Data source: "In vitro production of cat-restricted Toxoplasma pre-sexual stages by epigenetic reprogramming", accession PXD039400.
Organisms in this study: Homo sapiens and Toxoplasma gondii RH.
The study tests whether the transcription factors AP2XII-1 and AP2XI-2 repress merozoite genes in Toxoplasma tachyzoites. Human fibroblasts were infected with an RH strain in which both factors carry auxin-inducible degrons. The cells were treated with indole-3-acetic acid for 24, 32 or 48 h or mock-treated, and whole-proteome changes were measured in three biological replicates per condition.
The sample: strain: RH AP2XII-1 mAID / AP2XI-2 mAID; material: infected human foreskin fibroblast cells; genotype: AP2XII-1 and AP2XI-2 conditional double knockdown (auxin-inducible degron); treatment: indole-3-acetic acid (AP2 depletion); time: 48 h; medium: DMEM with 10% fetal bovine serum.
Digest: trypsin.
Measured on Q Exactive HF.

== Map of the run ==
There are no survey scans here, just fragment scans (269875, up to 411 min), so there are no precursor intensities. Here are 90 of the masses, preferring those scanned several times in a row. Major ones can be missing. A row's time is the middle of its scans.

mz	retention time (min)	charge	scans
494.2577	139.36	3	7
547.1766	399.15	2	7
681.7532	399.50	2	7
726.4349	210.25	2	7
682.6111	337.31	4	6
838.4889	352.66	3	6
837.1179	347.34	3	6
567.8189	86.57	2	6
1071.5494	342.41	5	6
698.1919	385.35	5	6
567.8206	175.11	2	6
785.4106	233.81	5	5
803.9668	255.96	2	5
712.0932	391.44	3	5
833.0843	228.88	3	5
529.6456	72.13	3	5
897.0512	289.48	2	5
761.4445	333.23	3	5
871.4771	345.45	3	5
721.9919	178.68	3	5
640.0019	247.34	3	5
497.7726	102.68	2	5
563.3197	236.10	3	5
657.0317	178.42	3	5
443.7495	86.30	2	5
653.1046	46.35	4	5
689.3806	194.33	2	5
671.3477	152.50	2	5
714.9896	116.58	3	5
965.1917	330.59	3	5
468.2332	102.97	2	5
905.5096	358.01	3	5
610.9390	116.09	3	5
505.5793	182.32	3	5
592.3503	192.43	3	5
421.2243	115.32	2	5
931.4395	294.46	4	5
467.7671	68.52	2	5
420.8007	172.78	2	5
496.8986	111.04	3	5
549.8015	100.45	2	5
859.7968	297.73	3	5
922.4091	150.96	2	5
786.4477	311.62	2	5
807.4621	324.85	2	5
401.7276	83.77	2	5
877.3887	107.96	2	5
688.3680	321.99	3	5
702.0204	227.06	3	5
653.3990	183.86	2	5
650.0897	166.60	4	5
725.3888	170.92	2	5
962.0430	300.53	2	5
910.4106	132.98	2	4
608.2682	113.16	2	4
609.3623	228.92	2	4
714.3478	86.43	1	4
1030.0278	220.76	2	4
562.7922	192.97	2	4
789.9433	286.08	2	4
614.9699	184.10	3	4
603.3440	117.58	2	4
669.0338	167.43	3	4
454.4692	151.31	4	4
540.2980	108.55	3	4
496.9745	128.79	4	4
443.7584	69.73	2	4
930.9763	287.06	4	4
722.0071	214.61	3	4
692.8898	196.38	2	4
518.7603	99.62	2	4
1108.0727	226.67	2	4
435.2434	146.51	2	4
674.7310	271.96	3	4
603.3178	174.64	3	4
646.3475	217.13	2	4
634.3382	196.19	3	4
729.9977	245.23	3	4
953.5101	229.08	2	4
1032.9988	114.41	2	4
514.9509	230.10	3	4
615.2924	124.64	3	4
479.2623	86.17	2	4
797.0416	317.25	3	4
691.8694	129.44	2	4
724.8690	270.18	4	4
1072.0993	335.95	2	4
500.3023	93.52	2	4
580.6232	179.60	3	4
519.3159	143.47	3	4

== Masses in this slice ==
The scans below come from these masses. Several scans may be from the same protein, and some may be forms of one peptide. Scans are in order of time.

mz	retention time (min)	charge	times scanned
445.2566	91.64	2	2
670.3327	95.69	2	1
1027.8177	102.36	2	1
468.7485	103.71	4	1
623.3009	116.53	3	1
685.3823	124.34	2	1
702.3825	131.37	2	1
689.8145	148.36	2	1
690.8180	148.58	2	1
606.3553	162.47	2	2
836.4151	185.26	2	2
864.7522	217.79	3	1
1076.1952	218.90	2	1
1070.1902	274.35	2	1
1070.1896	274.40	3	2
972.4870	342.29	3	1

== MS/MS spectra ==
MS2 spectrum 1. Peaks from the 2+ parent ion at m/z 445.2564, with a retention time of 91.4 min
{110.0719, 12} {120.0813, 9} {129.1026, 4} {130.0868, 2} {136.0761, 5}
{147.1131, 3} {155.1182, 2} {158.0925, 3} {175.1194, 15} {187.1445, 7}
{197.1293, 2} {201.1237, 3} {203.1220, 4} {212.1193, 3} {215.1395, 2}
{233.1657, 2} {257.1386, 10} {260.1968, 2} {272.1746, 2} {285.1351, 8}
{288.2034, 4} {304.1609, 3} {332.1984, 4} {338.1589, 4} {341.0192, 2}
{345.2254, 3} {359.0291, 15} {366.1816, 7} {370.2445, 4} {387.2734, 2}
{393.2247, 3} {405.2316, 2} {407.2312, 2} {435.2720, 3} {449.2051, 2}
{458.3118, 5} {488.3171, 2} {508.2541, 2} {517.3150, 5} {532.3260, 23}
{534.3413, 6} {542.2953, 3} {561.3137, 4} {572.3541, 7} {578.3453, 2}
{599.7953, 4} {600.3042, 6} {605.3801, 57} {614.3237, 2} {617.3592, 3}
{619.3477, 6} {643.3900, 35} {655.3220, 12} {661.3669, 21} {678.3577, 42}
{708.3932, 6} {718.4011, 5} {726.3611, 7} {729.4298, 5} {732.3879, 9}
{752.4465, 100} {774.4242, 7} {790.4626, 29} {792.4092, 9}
Sequence: HFAFLVR 99%
From: Histone arginine methyltransferase PRMT5 (BN1205_030240, B9QN11, Toxoplasma gondii)
What each peak is:
Imm-H 110.0719
Imm-F 120.0813
y1-NH3 158.0925
y1 175.1194
a2 257.1386
b2 285.1351
internal AFL 332.1984
b3-H2O 338.1589
internal FAF 366.1816
y3-NH3 370.2445
y3 387.2734
y4-NH3 517.3150
y4 534.3413
y5 605.3801
y6 752.4465

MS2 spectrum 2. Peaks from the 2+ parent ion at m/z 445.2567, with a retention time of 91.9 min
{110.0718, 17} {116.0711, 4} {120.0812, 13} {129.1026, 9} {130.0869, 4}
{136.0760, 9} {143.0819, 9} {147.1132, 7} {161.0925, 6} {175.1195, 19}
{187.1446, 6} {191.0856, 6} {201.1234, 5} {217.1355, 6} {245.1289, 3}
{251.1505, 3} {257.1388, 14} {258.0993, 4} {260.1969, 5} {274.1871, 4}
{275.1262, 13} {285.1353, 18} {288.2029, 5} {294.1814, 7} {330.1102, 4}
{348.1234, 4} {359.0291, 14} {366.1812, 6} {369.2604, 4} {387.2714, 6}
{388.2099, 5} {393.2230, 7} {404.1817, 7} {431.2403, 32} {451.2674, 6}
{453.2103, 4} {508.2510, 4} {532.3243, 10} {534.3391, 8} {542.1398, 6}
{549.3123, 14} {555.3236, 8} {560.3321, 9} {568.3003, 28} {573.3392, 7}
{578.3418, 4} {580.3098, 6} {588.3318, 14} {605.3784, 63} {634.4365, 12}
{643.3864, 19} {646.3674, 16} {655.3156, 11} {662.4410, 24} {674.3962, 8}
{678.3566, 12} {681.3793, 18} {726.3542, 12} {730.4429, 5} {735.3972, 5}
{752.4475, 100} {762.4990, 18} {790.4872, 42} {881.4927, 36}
Same precursor as scan 1. Recurring here: scan 1's b2, y1, y3, y4, y5 and y6.
Sequence: HFAFLVR 99%
From: Histone arginine methyltransferase PRMT5 (BN1205_030240, B9QN11, Toxoplasma gondii)
What each peak is:
Imm-H 110.0718
Imm-F 120.0812
y1 175.1195
a2 257.1388
y2 274.1871
b2 285.1353
internal FAF 366.1812
y3-H2O 369.2604
y3 387.2714
y4 534.3391
y5 605.3784
y6 752.4475

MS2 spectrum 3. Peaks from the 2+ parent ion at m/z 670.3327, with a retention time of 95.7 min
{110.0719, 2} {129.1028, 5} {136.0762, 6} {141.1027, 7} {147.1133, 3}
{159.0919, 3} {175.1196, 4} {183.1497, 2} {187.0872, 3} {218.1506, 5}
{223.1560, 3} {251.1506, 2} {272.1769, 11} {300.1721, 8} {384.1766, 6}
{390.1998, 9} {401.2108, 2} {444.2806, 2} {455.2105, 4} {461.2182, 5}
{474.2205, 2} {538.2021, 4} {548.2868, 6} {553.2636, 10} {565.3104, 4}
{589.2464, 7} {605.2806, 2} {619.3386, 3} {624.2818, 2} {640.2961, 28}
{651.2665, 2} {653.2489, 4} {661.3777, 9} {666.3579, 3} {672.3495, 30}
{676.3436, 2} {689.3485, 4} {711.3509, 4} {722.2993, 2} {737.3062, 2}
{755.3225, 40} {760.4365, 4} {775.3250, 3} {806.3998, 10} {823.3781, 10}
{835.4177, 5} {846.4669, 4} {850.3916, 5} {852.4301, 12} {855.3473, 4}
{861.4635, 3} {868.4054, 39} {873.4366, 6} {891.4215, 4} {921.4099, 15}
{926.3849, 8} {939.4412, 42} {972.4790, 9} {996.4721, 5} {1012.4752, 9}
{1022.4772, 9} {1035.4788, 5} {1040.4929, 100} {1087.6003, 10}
Sequence: LWTAIDSYGDAK 99%
From: Histone arginine methyltransferase PRMT5 (BN1205_030240, B9QN11, Toxoplasma gondii)
What each peak is:
y1-H2O 129.1028
Imm-Y 136.0762
y1 147.1133
Imm-W 159.0919
y2 218.1506
a2 272.1769
b2 300.1721
y4 390.1998
y9-H2O++ 461.2182
y5 553.2636
y11-NH3++ 605.2806
y6 640.2961
y7-H2O 737.3062
y7 755.3225
y8-H2O 850.3916
y8 868.4054
y9 939.4412
y10-H2O 1022.4772
y10 1040.4929

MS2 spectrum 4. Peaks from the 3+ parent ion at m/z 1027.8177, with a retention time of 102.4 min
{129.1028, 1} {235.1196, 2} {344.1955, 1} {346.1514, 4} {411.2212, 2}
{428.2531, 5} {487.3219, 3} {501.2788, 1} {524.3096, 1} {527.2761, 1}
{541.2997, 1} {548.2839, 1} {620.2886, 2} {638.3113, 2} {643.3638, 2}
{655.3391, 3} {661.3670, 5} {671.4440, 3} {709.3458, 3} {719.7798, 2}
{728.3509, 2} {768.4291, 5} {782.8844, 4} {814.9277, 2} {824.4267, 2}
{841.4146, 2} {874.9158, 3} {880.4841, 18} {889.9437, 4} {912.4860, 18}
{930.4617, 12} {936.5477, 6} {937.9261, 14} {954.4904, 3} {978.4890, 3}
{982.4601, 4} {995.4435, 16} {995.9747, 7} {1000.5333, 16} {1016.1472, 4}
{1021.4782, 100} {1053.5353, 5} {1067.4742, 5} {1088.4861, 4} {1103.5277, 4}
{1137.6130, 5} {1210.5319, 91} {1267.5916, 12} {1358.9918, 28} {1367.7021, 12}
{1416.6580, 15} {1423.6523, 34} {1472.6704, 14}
Sequence: HPEALLPFADDEEQTREGDQATETQPR as its M+1 isotope 90%
From: Histone arginine methyltransferase PRMT5 (BN1205_030240, B9QN11, Toxoplasma gondii)
What each peak is:
b2 235.1196
b3-H2O 346.1514
internal PEAL 411.2212
y4 501.2788
internal PEALL 524.3096
b5 548.2839
b6-H2O 643.3638
b6 661.3670
y8 930.4617
y16++ 937.9261
y17++ 995.4435
precursor-H2O+++ 1021.4782
b19-NH3++ 1067.4742
y19++ 1088.4861
y21++ 1210.5319
y25++ 1423.6523

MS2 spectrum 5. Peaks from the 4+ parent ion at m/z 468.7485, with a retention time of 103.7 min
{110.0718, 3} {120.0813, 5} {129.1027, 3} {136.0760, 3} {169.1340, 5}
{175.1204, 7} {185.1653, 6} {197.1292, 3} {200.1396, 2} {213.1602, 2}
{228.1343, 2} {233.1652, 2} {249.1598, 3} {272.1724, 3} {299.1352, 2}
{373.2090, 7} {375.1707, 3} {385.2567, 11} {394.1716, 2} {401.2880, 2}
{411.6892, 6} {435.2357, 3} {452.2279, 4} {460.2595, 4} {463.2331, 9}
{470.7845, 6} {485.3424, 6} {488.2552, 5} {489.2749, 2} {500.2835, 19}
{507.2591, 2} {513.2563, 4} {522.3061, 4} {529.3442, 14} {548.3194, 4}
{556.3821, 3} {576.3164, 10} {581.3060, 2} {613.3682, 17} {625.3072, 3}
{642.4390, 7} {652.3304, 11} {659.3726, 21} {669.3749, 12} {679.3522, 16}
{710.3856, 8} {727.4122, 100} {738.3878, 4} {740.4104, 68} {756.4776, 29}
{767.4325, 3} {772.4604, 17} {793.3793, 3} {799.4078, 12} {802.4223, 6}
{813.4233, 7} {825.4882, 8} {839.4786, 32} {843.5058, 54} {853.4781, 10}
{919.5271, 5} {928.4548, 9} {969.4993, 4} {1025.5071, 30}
Sequence: ASIPVEHLPEFAAHPEK 90%
From: Histone arginine methyltransferase PRMT5 (BN1205_030240, B9QN11, Toxoplasma gondii)
What each peak is:
Imm-H 110.0718
Imm-F 120.0813
y1-H2O 129.1027
y3 373.2090
y9++ 513.2563
y5 581.3060
y7 799.4078
y8 928.4548
y9 1025.5071

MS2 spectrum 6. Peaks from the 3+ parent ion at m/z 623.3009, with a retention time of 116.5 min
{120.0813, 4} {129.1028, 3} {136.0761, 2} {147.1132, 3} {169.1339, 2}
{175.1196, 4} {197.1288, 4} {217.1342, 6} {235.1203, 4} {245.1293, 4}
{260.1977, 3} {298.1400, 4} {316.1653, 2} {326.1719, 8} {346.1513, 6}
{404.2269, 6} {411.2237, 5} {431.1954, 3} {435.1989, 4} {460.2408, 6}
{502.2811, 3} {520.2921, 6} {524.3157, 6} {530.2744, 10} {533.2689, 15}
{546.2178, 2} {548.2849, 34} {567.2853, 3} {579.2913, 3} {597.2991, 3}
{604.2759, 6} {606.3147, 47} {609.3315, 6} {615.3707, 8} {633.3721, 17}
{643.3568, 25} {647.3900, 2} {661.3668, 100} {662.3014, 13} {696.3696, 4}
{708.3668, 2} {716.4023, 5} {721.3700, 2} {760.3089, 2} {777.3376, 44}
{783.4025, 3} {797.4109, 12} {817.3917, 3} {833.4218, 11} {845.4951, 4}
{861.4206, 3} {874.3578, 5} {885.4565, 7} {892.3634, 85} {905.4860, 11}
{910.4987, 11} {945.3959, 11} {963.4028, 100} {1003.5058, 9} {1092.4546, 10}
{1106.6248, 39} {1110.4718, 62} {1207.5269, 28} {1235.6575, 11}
Sequence: HPEALLPFADDEEQTR 99%
From: Histone arginine methyltransferase PRMT5 (BN1205_030240, B9QN11, Toxoplasma gondii)
What each peak is:
Imm-F 120.0813
y1 175.1196
internal PF-CO 217.1342
b2 235.1203
internal PF 245.1293
internal PEA 298.1400
internal PFA 316.1653
b3-H2O 346.1513
y3 404.2269
internal PEAL 411.2237
internal PFAD 431.1954
b4 435.1989
a5 520.2921
b5-H2O 530.2744
y4 533.2689
internal PFADD 546.2178
b5 548.2849
a6 633.3721
b6-H2O 643.3568
b6 661.3668
y6-NH3 760.3089
y6 777.3376
y14++ 817.3917
y7-H2O 874.3578
y7 892.3634
b8 905.4860
y8-H2O 945.3959
y8 963.4028
y9-H2O 1092.4546
y9 1110.4718
y10 1207.5269

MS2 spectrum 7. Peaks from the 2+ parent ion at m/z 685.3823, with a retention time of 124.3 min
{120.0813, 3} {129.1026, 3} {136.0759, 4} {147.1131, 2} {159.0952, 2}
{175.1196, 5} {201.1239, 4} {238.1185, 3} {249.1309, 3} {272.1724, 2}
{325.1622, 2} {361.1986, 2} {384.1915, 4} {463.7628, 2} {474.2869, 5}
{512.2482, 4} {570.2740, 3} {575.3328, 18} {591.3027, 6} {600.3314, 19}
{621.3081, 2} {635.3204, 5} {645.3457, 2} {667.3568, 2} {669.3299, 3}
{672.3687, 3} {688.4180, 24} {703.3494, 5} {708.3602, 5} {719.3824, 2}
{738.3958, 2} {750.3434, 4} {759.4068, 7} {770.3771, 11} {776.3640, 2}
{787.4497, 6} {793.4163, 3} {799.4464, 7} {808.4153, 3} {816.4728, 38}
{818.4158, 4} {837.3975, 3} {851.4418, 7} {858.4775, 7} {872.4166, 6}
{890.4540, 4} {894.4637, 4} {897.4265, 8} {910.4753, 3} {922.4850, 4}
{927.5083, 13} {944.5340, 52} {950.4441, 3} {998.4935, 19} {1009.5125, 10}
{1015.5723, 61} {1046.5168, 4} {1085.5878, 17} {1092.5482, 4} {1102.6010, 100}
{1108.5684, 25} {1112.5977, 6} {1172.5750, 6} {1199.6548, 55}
Sequence: VAPSAQQLTLWR 99%
From: Histone arginine methyltransferase PRMT5 (BN1205_030240, B9QN11, Toxoplasma gondii)
What each peak is:
y1 175.1196
y2 361.1986
internal PSAQ 384.1915
y7-H2O++ 463.7628
y3 474.2869
internal PSAQQ 512.2482
y4 575.3328
y10++ 600.3314
y5 688.4180
y6-NH3 799.4464
y6 816.4728
y7-NH3 927.5083
y7 944.5340
y8 1015.5723
y9-NH3 1085.5878
y9 1102.6010
y10 1199.6548

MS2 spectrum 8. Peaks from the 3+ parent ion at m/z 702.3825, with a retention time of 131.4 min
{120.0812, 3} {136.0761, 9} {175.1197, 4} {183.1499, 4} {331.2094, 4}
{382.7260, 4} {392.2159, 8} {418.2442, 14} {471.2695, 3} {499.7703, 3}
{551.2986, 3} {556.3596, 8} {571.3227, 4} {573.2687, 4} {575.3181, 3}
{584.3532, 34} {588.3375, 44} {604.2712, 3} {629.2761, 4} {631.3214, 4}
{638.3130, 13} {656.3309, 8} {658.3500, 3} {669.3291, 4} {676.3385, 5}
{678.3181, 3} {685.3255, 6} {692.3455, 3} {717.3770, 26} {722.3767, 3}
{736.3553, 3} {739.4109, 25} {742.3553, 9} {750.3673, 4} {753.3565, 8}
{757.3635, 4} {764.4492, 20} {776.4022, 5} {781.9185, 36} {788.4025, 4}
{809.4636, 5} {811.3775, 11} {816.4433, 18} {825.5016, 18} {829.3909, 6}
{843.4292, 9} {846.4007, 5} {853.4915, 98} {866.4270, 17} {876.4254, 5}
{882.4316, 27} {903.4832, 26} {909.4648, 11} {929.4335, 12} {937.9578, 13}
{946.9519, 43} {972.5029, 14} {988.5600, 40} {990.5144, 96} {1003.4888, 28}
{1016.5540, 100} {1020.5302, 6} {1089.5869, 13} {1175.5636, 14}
Sequence: RGGISIPTAYVSSVEPVSASK 99%
From: Histone arginine methyltransferase PRMT5 (BN1205_030240, B9QN11, Toxoplasma gondii)
What each peak is:
Imm-Y 136.0761
b8-H2O++ 382.7260
y4 392.2159
b9-H2O++ 418.2442
b5 471.2695
a6 556.3596
b6 584.3532
y6 588.3375
y7 717.3770
b8-H2O 764.4492
y8 816.4433
a9 825.5016
b9 853.4915
y9 903.4832
y10-H2O 972.5029
a10 988.5600
y10 990.5144
b10 1016.5540
y11 1089.5869

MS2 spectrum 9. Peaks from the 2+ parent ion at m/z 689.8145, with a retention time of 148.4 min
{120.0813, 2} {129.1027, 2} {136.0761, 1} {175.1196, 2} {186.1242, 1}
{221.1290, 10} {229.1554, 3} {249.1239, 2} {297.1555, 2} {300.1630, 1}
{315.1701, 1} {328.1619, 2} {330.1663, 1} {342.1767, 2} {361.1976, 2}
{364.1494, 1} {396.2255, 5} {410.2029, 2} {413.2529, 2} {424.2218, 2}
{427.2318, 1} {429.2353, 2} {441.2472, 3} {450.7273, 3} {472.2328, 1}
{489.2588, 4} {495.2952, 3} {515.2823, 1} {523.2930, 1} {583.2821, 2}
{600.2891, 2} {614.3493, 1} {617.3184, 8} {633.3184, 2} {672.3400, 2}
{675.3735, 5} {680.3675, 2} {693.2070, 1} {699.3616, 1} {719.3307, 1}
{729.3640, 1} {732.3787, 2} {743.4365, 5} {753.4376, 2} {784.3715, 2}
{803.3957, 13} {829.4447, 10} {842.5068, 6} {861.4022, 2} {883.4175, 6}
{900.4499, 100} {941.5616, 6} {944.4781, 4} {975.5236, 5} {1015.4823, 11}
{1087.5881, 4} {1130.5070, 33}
Sequence: TFDDPWQQWR 99%
From: Histone arginine methyltransferase PRMT5 (BN1205_030240, B9QN11, Toxoplasma gondii)
What each peak is:
Imm-F 120.0813
y1 175.1196
a2 221.1290
b2 249.1239
y2 361.1976
b3 364.1494
y6++ 450.7273
y3-NH3 472.2328
y3 489.2588
y4-NH3 600.2891
y4 617.3184
y5 803.3957
y6-NH3 883.4175
y6 900.4499
y7 1015.4823
y8 1130.5070

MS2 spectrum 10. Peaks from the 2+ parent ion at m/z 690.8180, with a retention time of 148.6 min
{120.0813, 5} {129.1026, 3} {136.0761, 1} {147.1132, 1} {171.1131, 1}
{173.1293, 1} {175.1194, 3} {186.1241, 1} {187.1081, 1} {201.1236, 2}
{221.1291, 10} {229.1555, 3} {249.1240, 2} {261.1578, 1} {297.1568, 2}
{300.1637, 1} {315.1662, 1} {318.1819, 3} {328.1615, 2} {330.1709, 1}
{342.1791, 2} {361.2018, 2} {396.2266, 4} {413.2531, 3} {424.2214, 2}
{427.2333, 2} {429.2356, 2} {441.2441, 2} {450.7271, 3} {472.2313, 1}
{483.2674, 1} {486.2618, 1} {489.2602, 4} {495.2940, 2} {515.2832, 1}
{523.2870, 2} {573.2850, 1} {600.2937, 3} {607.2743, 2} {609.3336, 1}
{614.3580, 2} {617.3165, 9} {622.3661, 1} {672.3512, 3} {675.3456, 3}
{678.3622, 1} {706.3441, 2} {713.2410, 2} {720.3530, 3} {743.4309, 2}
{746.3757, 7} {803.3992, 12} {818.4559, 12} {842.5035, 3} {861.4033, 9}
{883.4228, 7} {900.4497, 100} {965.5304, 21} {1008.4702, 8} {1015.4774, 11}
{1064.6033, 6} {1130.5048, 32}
Sequence: TFDDPWQQWR as its M+2 isotope 99%
From: Histone arginine methyltransferase PRMT5 (BN1205_030240, B9QN11, Toxoplasma gondii)
What each peak is:
Imm-F 120.0813
y1 175.1194
a2 221.1291
b2 249.1240
y2 361.2018
y6++ 450.7271
y3-NH3 472.2313
y3 489.2602
y4-NH3 600.2937
y4 617.3165
y5 803.3992
y6-NH3 883.4228
y6 900.4497
y7 1015.4774
y8 1130.5048

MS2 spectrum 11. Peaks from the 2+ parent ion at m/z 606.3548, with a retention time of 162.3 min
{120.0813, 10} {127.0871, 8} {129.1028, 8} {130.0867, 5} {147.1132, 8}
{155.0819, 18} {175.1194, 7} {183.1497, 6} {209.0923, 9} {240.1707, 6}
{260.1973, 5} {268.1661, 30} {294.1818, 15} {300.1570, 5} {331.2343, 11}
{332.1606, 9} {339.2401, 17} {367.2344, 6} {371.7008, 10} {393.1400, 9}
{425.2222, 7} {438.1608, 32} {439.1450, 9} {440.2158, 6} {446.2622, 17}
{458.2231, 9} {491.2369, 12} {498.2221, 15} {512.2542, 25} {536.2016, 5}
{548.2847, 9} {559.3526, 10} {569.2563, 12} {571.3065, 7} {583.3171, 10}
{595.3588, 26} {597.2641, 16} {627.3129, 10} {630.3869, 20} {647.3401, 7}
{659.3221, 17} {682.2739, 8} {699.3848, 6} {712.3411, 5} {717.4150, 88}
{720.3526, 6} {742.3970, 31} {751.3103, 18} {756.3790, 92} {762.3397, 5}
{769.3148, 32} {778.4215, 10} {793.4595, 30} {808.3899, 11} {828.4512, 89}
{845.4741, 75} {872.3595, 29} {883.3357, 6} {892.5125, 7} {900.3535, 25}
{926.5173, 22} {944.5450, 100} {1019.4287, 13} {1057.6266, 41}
Sequence: GPLVQSALDALK 99%
From: Histone arginine methyltransferase PRMT5 (BN1205_030240, B9QN11, Toxoplasma gondii)
What each peak is:
a2 127.0871
y1-H2O 129.1028
y1-NH3 130.0867
y1 147.1132
b2 155.0819
a3 240.1707
y2 260.1973
b3 268.1661
internal ALD 300.1570
y3 331.2343
a4 339.2401
b4 367.2344
y4 446.2622
y6 630.3869
y7 717.4150
y8-NH3 828.4512
y8 845.4741
y9 944.5450
y10 1057.6266

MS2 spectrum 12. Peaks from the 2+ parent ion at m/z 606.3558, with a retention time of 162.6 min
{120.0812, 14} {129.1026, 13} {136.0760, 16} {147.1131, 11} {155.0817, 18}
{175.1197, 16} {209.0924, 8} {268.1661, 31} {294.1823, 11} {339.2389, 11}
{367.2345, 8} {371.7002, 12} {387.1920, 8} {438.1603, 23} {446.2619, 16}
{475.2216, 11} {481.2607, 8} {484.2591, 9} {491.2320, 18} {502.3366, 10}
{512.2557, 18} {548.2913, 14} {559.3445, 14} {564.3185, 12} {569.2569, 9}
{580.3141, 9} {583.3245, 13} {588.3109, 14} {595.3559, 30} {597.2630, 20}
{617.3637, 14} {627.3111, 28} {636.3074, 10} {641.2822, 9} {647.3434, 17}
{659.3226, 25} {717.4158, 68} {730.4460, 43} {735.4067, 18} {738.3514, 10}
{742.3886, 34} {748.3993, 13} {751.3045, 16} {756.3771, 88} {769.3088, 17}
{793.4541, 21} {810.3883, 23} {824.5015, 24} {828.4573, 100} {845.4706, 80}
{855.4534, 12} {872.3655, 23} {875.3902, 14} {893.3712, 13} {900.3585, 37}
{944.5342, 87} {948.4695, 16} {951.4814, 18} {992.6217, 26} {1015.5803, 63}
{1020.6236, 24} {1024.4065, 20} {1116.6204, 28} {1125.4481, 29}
Same precursor as scan 11 and at about the same time. Shared peaks include scan 11's b2, b3, b4, y1, y4, y7, y8 and y9.
Sequence: GPLVQSALDALK 99%
From: Histone arginine methyltransferase PRMT5 (BN1205_030240, B9QN11, Toxoplasma gondii)
What each peak is:
y1-H2O 129.1026
y1 147.1131
b2 155.0817
b3 268.1661
a4 339.2389
b4 367.2345
y4 446.2619
y5 559.3445
b6-H2O 564.3185
y7 717.4158
y8 845.4706
y9 944.5342

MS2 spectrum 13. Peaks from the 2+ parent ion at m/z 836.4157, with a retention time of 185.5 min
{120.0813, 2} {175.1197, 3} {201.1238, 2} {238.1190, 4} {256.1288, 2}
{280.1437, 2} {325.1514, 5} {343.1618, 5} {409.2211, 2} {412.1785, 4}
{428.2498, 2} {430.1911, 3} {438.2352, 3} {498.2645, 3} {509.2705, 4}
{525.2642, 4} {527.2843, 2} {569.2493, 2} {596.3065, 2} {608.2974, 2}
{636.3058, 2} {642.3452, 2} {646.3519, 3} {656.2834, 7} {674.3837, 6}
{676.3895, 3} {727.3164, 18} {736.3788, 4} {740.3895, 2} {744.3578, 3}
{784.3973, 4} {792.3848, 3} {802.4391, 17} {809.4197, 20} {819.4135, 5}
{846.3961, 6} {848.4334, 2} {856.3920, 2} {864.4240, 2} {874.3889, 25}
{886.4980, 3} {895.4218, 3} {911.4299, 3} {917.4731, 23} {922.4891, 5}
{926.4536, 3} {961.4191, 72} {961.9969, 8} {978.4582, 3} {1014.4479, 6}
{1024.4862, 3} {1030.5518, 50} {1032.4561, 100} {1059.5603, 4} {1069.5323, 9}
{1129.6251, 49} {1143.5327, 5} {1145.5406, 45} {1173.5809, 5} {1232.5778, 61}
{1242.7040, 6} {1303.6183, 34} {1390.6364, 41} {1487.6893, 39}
Sequence: ALPSASLASFASC[Carbamidomethyl]SFR 99%
From: Histone arginine methyltransferase PRMT5 (BN1205_030240, B9QN11, Toxoplasma gondii)
What each peak is:
Imm-F 120.0813
y1 175.1197
internal SL 201.1238
internal PSA-H2O 238.1190
internal PSA 256.1288
internal PSAS 343.1618
y3 409.2211
b6-H2O 509.2705
b6 527.2843
y4 569.2493
y5 656.2834
y6 727.3164
y14++ 744.3578
y15-NH3++ 792.3848
y7-H2O 856.3920
y7 874.3889
y8 961.4191
y9-H2O 1014.4479
y9 1032.4561
y10 1145.5406
y11 1232.5778
y12 1303.6183
y13 1390.6364
y14 1487.6893

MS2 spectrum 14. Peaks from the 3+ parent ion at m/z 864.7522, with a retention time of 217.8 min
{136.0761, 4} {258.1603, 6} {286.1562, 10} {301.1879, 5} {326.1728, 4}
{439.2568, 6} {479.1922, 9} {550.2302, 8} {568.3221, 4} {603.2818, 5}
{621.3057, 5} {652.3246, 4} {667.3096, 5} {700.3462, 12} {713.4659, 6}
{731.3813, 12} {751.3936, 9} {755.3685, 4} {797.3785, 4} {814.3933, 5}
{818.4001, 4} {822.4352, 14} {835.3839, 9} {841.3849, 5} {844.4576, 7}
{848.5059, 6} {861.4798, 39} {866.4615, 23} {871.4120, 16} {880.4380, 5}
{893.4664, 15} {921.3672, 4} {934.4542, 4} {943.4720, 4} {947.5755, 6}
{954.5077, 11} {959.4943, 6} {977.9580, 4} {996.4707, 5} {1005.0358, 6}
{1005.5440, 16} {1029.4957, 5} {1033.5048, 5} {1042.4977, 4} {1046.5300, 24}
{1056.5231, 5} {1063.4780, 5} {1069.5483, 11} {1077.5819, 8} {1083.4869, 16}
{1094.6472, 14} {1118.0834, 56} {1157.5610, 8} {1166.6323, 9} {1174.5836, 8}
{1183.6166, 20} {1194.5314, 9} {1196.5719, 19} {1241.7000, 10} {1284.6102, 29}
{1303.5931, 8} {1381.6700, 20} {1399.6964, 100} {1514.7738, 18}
Sequence: VWYEWAVMQPQQSDIYNHLGK 99%
From: Histone arginine methyltransferase PRMT5 (BN1205_030240, B9QN11, Toxoplasma gondii)
What each peak is:
Imm-Y 136.0761
a2 258.1603
b2 286.1562
internal WYE 479.1922
internal YEWA 550.2302
y5 568.3221
y12++ 700.3462
y6 731.3813
y13-H2O++ 755.3685
b6 835.3839
y7 844.4576
b7 934.4542
y8 959.4943
y9-NH3 1029.4957
y9 1046.5300
y10-NH3 1157.5610
y10 1174.5836
y11-H2O 1284.6102
y12-H2O 1381.6700
y12 1399.6964

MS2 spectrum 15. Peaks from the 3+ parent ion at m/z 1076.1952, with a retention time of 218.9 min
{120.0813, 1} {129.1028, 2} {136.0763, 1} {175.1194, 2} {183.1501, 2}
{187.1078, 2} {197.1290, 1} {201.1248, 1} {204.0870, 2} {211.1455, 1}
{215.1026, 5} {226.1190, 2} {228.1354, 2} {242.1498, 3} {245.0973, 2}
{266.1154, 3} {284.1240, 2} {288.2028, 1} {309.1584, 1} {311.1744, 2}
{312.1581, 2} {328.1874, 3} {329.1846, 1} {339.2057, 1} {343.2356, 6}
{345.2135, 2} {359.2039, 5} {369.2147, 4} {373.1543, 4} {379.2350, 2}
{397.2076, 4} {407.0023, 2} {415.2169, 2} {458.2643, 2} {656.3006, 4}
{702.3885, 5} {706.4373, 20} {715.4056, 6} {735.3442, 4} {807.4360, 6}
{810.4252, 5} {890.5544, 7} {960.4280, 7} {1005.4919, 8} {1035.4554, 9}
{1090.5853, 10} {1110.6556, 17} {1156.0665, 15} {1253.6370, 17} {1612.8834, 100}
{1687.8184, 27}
Sequence: DVLQSPM[Oxidation]QPLADNLSTMN[Deamidated]YEVFEKDPVK as its M+1 isotope 70% / DVLQSPM[Oxidation]QPLADN[Deamidated]LSTMNYEVFEKDPVK as its M+1 isotope 10% / DVLQSPM[Oxidation]QPLADNLSTMNYEVFEKDPVK as its M+2 isotope 5% / anything else 15%
The extra dalton could be deamidation or an isotope peak.
From: Histone arginine methyltransferase PRMT5 (BN1205_030240, B9QN11, Toxoplasma gondii)
What each peak is, assuming the first:
Imm-F 120.0813
y1-H2O 129.1028
Imm-Y 136.0763
a2 187.1078
b2 215.1026
internal LQS-H2O 311.1744
internal DPV 312.1581
b3 328.1874
internal LQS 329.1846
internal QPL 339.2057
y3 343.2356
internal PM[Oxidation]Q 373.1543
internal PLAD 397.2076
y4 458.2643
y6 715.4056
y9 1090.5853
y20++ 1156.0665
y10 1253.6370
y14 1687.8184

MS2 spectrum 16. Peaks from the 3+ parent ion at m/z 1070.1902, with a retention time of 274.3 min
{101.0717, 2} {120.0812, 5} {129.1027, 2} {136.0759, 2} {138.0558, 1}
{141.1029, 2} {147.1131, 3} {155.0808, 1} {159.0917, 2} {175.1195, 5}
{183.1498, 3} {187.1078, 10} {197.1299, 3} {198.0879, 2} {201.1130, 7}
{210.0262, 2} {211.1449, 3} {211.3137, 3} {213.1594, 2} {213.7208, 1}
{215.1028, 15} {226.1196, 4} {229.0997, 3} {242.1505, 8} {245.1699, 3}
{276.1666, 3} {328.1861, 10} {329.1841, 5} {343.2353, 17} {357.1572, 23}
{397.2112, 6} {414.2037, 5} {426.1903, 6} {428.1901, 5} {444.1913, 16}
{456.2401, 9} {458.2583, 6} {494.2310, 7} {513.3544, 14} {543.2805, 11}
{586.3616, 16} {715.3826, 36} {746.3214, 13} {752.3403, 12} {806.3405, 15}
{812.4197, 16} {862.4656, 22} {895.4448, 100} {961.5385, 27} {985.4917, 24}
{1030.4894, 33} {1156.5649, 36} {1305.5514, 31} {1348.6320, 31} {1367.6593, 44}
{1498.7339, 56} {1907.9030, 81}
Sequence: DVLQSPMQPLADNLSTMNYEVFEKDPVK 90%
From: Histone arginine methyltransferase PRMT5 (BN1205_030240, B9QN11, Toxoplasma gondii)
What each peak is:
Imm-Q 101.0717
Imm-F 120.0812
y1-H2O 129.1027
Imm-Y 136.0759
y1 147.1131
a2 187.1078
b2 215.1028
b3 328.1861
internal LQS 329.1841
y3 343.2353
internal PMQ 357.1572
internal PLAD 397.2112
internal QSPM 444.1913
b4 456.2401
y4 458.2583
b5 543.2805
y5 586.3616
y7 862.4656
y8 961.5385
y11 1367.6593
y12 1498.7339

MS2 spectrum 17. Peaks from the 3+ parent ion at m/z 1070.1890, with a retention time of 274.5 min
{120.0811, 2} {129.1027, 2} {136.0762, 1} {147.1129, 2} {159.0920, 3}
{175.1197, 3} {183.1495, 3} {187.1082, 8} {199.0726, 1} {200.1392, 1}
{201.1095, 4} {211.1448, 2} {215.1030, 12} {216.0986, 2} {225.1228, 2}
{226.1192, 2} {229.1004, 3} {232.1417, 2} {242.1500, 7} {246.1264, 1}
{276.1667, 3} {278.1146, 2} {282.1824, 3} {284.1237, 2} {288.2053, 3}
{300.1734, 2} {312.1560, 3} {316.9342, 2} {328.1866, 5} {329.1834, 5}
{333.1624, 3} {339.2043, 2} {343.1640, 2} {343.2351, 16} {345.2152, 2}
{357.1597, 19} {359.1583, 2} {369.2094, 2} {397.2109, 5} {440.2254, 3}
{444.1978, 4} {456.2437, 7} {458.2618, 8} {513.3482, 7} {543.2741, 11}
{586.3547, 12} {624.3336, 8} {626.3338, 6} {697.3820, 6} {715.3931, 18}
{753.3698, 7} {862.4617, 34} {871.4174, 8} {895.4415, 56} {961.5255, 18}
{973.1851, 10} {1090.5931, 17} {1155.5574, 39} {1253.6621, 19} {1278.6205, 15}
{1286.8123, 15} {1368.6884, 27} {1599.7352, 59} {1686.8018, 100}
The same precursor as scan 16 and at about the same time. Shared peaks include that scan's b4, b5, y1, y3, y4, y5, y7 and y8.
Sequence: DVLQSPMQPLADNLSTMNYEVFEKDPVK 99%
From: Histone arginine methyltransferase PRMT5 (BN1205_030240, B9QN11, Toxoplasma gondii)
What each peak is:
Imm-F 120.0811
y1-H2O 129.1027
Imm-Y 136.0762
y1 147.1129
internal PL-CO 183.1495
a2 187.1082
internal PL 211.1448
b2 215.1030
internal QS 216.0986
internal QP 226.1192
internal PM 229.1004
internal LQ 242.1500
internal NY 278.1146
internal PLA 282.1824
internal DPV 312.1560
b3 328.1866
internal LQS 329.1834
internal QPL 339.2043
y3 343.2351
internal PMQ 357.1597
internal PLAD 397.2109
b4 456.2437
y4 458.2618
b5 543.2741
y5 586.3547
internal PLADNL 624.3336
y6-H2O 697.3820
y6 715.3931
b7-H2O 753.3698
y7 862.4617
y8 961.5255
y9 1090.5931
y20++ 1155.5574
y10 1253.6621
b12-NH3 1278.6205
y14 1686.8018

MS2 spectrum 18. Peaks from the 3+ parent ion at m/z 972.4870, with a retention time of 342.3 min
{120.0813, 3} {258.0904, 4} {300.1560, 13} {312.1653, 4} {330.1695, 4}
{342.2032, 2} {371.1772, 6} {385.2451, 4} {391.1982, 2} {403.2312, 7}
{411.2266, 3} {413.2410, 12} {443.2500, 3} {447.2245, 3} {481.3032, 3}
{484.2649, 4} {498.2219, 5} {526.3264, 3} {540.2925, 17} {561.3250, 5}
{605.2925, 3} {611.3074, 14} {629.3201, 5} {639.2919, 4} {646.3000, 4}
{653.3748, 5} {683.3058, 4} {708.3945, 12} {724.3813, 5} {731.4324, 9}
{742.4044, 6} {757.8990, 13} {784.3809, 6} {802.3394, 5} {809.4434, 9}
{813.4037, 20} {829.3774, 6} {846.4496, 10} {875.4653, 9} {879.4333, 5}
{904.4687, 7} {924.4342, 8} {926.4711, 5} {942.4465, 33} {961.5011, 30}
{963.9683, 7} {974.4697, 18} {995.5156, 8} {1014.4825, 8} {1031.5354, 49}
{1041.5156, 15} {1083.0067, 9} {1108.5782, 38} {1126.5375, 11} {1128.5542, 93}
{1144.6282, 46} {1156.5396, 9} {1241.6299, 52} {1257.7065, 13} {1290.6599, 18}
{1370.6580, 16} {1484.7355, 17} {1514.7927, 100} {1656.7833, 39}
Sequence: ADILISELLGSFGDNELSVEC[Carbamidomethyl]LHGAQK 99%
From: Histone arginine methyltransferase PRMT5 (BN1205_030240, B9QN11, Toxoplasma gondii)
What each peak is:
Imm-F 120.0813
b3 300.1560
internal ISE 330.1695
internal DIL 342.2032
a4 385.2451
y4 403.2312
b4 413.2410
internal LISE 443.2500
b5 526.3264
y5 540.2925
y6 653.3748
b7-H2O 724.3813
b7 742.4044
y7 813.4037
y8-H2O 924.4342
y8 942.4465
y9 1041.5156
y10 1128.5542
y11 1241.6299
y12 1370.6580
y13 1484.7355
y15 1656.7833

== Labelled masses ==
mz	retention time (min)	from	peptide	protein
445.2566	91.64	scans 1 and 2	HFAFLVR	Histone arginine methyltransferase PRMT5 (B9QN11)
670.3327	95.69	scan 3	LWTAIDSYGDAK	Histone arginine methyltransferase PRMT5 (B9QN11)
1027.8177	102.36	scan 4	HPEALLPFADDEEQTREGDQATETQPR as its M+1 isotope	Histone arginine methyltransferase PRMT5 (B9QN11)
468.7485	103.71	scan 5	ASIPVEHLPEFAAHPEK	Histone arginine methyltransferase PRMT5 (B9QN11)
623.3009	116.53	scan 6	HPEALLPFADDEEQTR	Histone arginine methyltransferase PRMT5 (B9QN11)
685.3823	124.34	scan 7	VAPSAQQLTLWR	Histone arginine methyltransferase PRMT5 (B9QN11)
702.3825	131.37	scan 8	RGGISIPTAYVSSVEPVSASK	Histone arginine methyltransferase PRMT5 (B9QN11)
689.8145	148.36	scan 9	TFDDPWQQWR	Histone arginine methyltransferase PRMT5 (B9QN11)
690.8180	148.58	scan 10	TFDDPWQQWR as its M+2 isotope	Histone arginine methyltransferase PRMT5 (B9QN11)
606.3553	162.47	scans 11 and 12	GPLVQSALDALK	Histone arginine methyltransferase PRMT5 (B9QN11)
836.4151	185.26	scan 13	ALPSASLASFASC[Carbamidomethyl]SFR	Histone arginine methyltransferase PRMT5 (B9QN11)
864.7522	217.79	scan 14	VWYEWAVMQPQQSDIYNHLGK	Histone arginine methyltransferase PRMT5 (B9QN11)
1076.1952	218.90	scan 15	DVLQSPM[Oxidation]QPLADNLSTMN[Deamidated]YEVFEKDPVK as its M+1 isotope (uncertain)	Histone arginine methyltransferase PRMT5 (B9QN11)
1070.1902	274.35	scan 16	DVLQSPMQPLADNLSTMNYEVFEKDPVK	Histone arginine methyltransferase PRMT5 (B9QN11)
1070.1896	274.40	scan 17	DVLQSPMQPLADNLSTMNYEVFEKDPVK	Histone arginine methyltransferase PRMT5 (B9QN11)
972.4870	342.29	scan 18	ADILISELLGSFGDNELSVEC[Carbamidomethyl]LHGAQK	Histone arginine methyltransferase PRMT5 (B9QN11)

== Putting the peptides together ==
- Scans 1, 2, 3, 4, 5, 6, 7, 8, 9, 10, 11, 12, 13, 14, 15, 16, 17 and 18: 13 peptides of Histone arginine methyltransferase PRMT5 (BN1205_030240, B9QN11, Toxoplasma gondii). These scans cover residues 100-116, 119-134, 303-312, 426-432, 514-541, 655-666, 723-749, 753-785, 814-840, 863-874 and 953-973 of its 979 residues.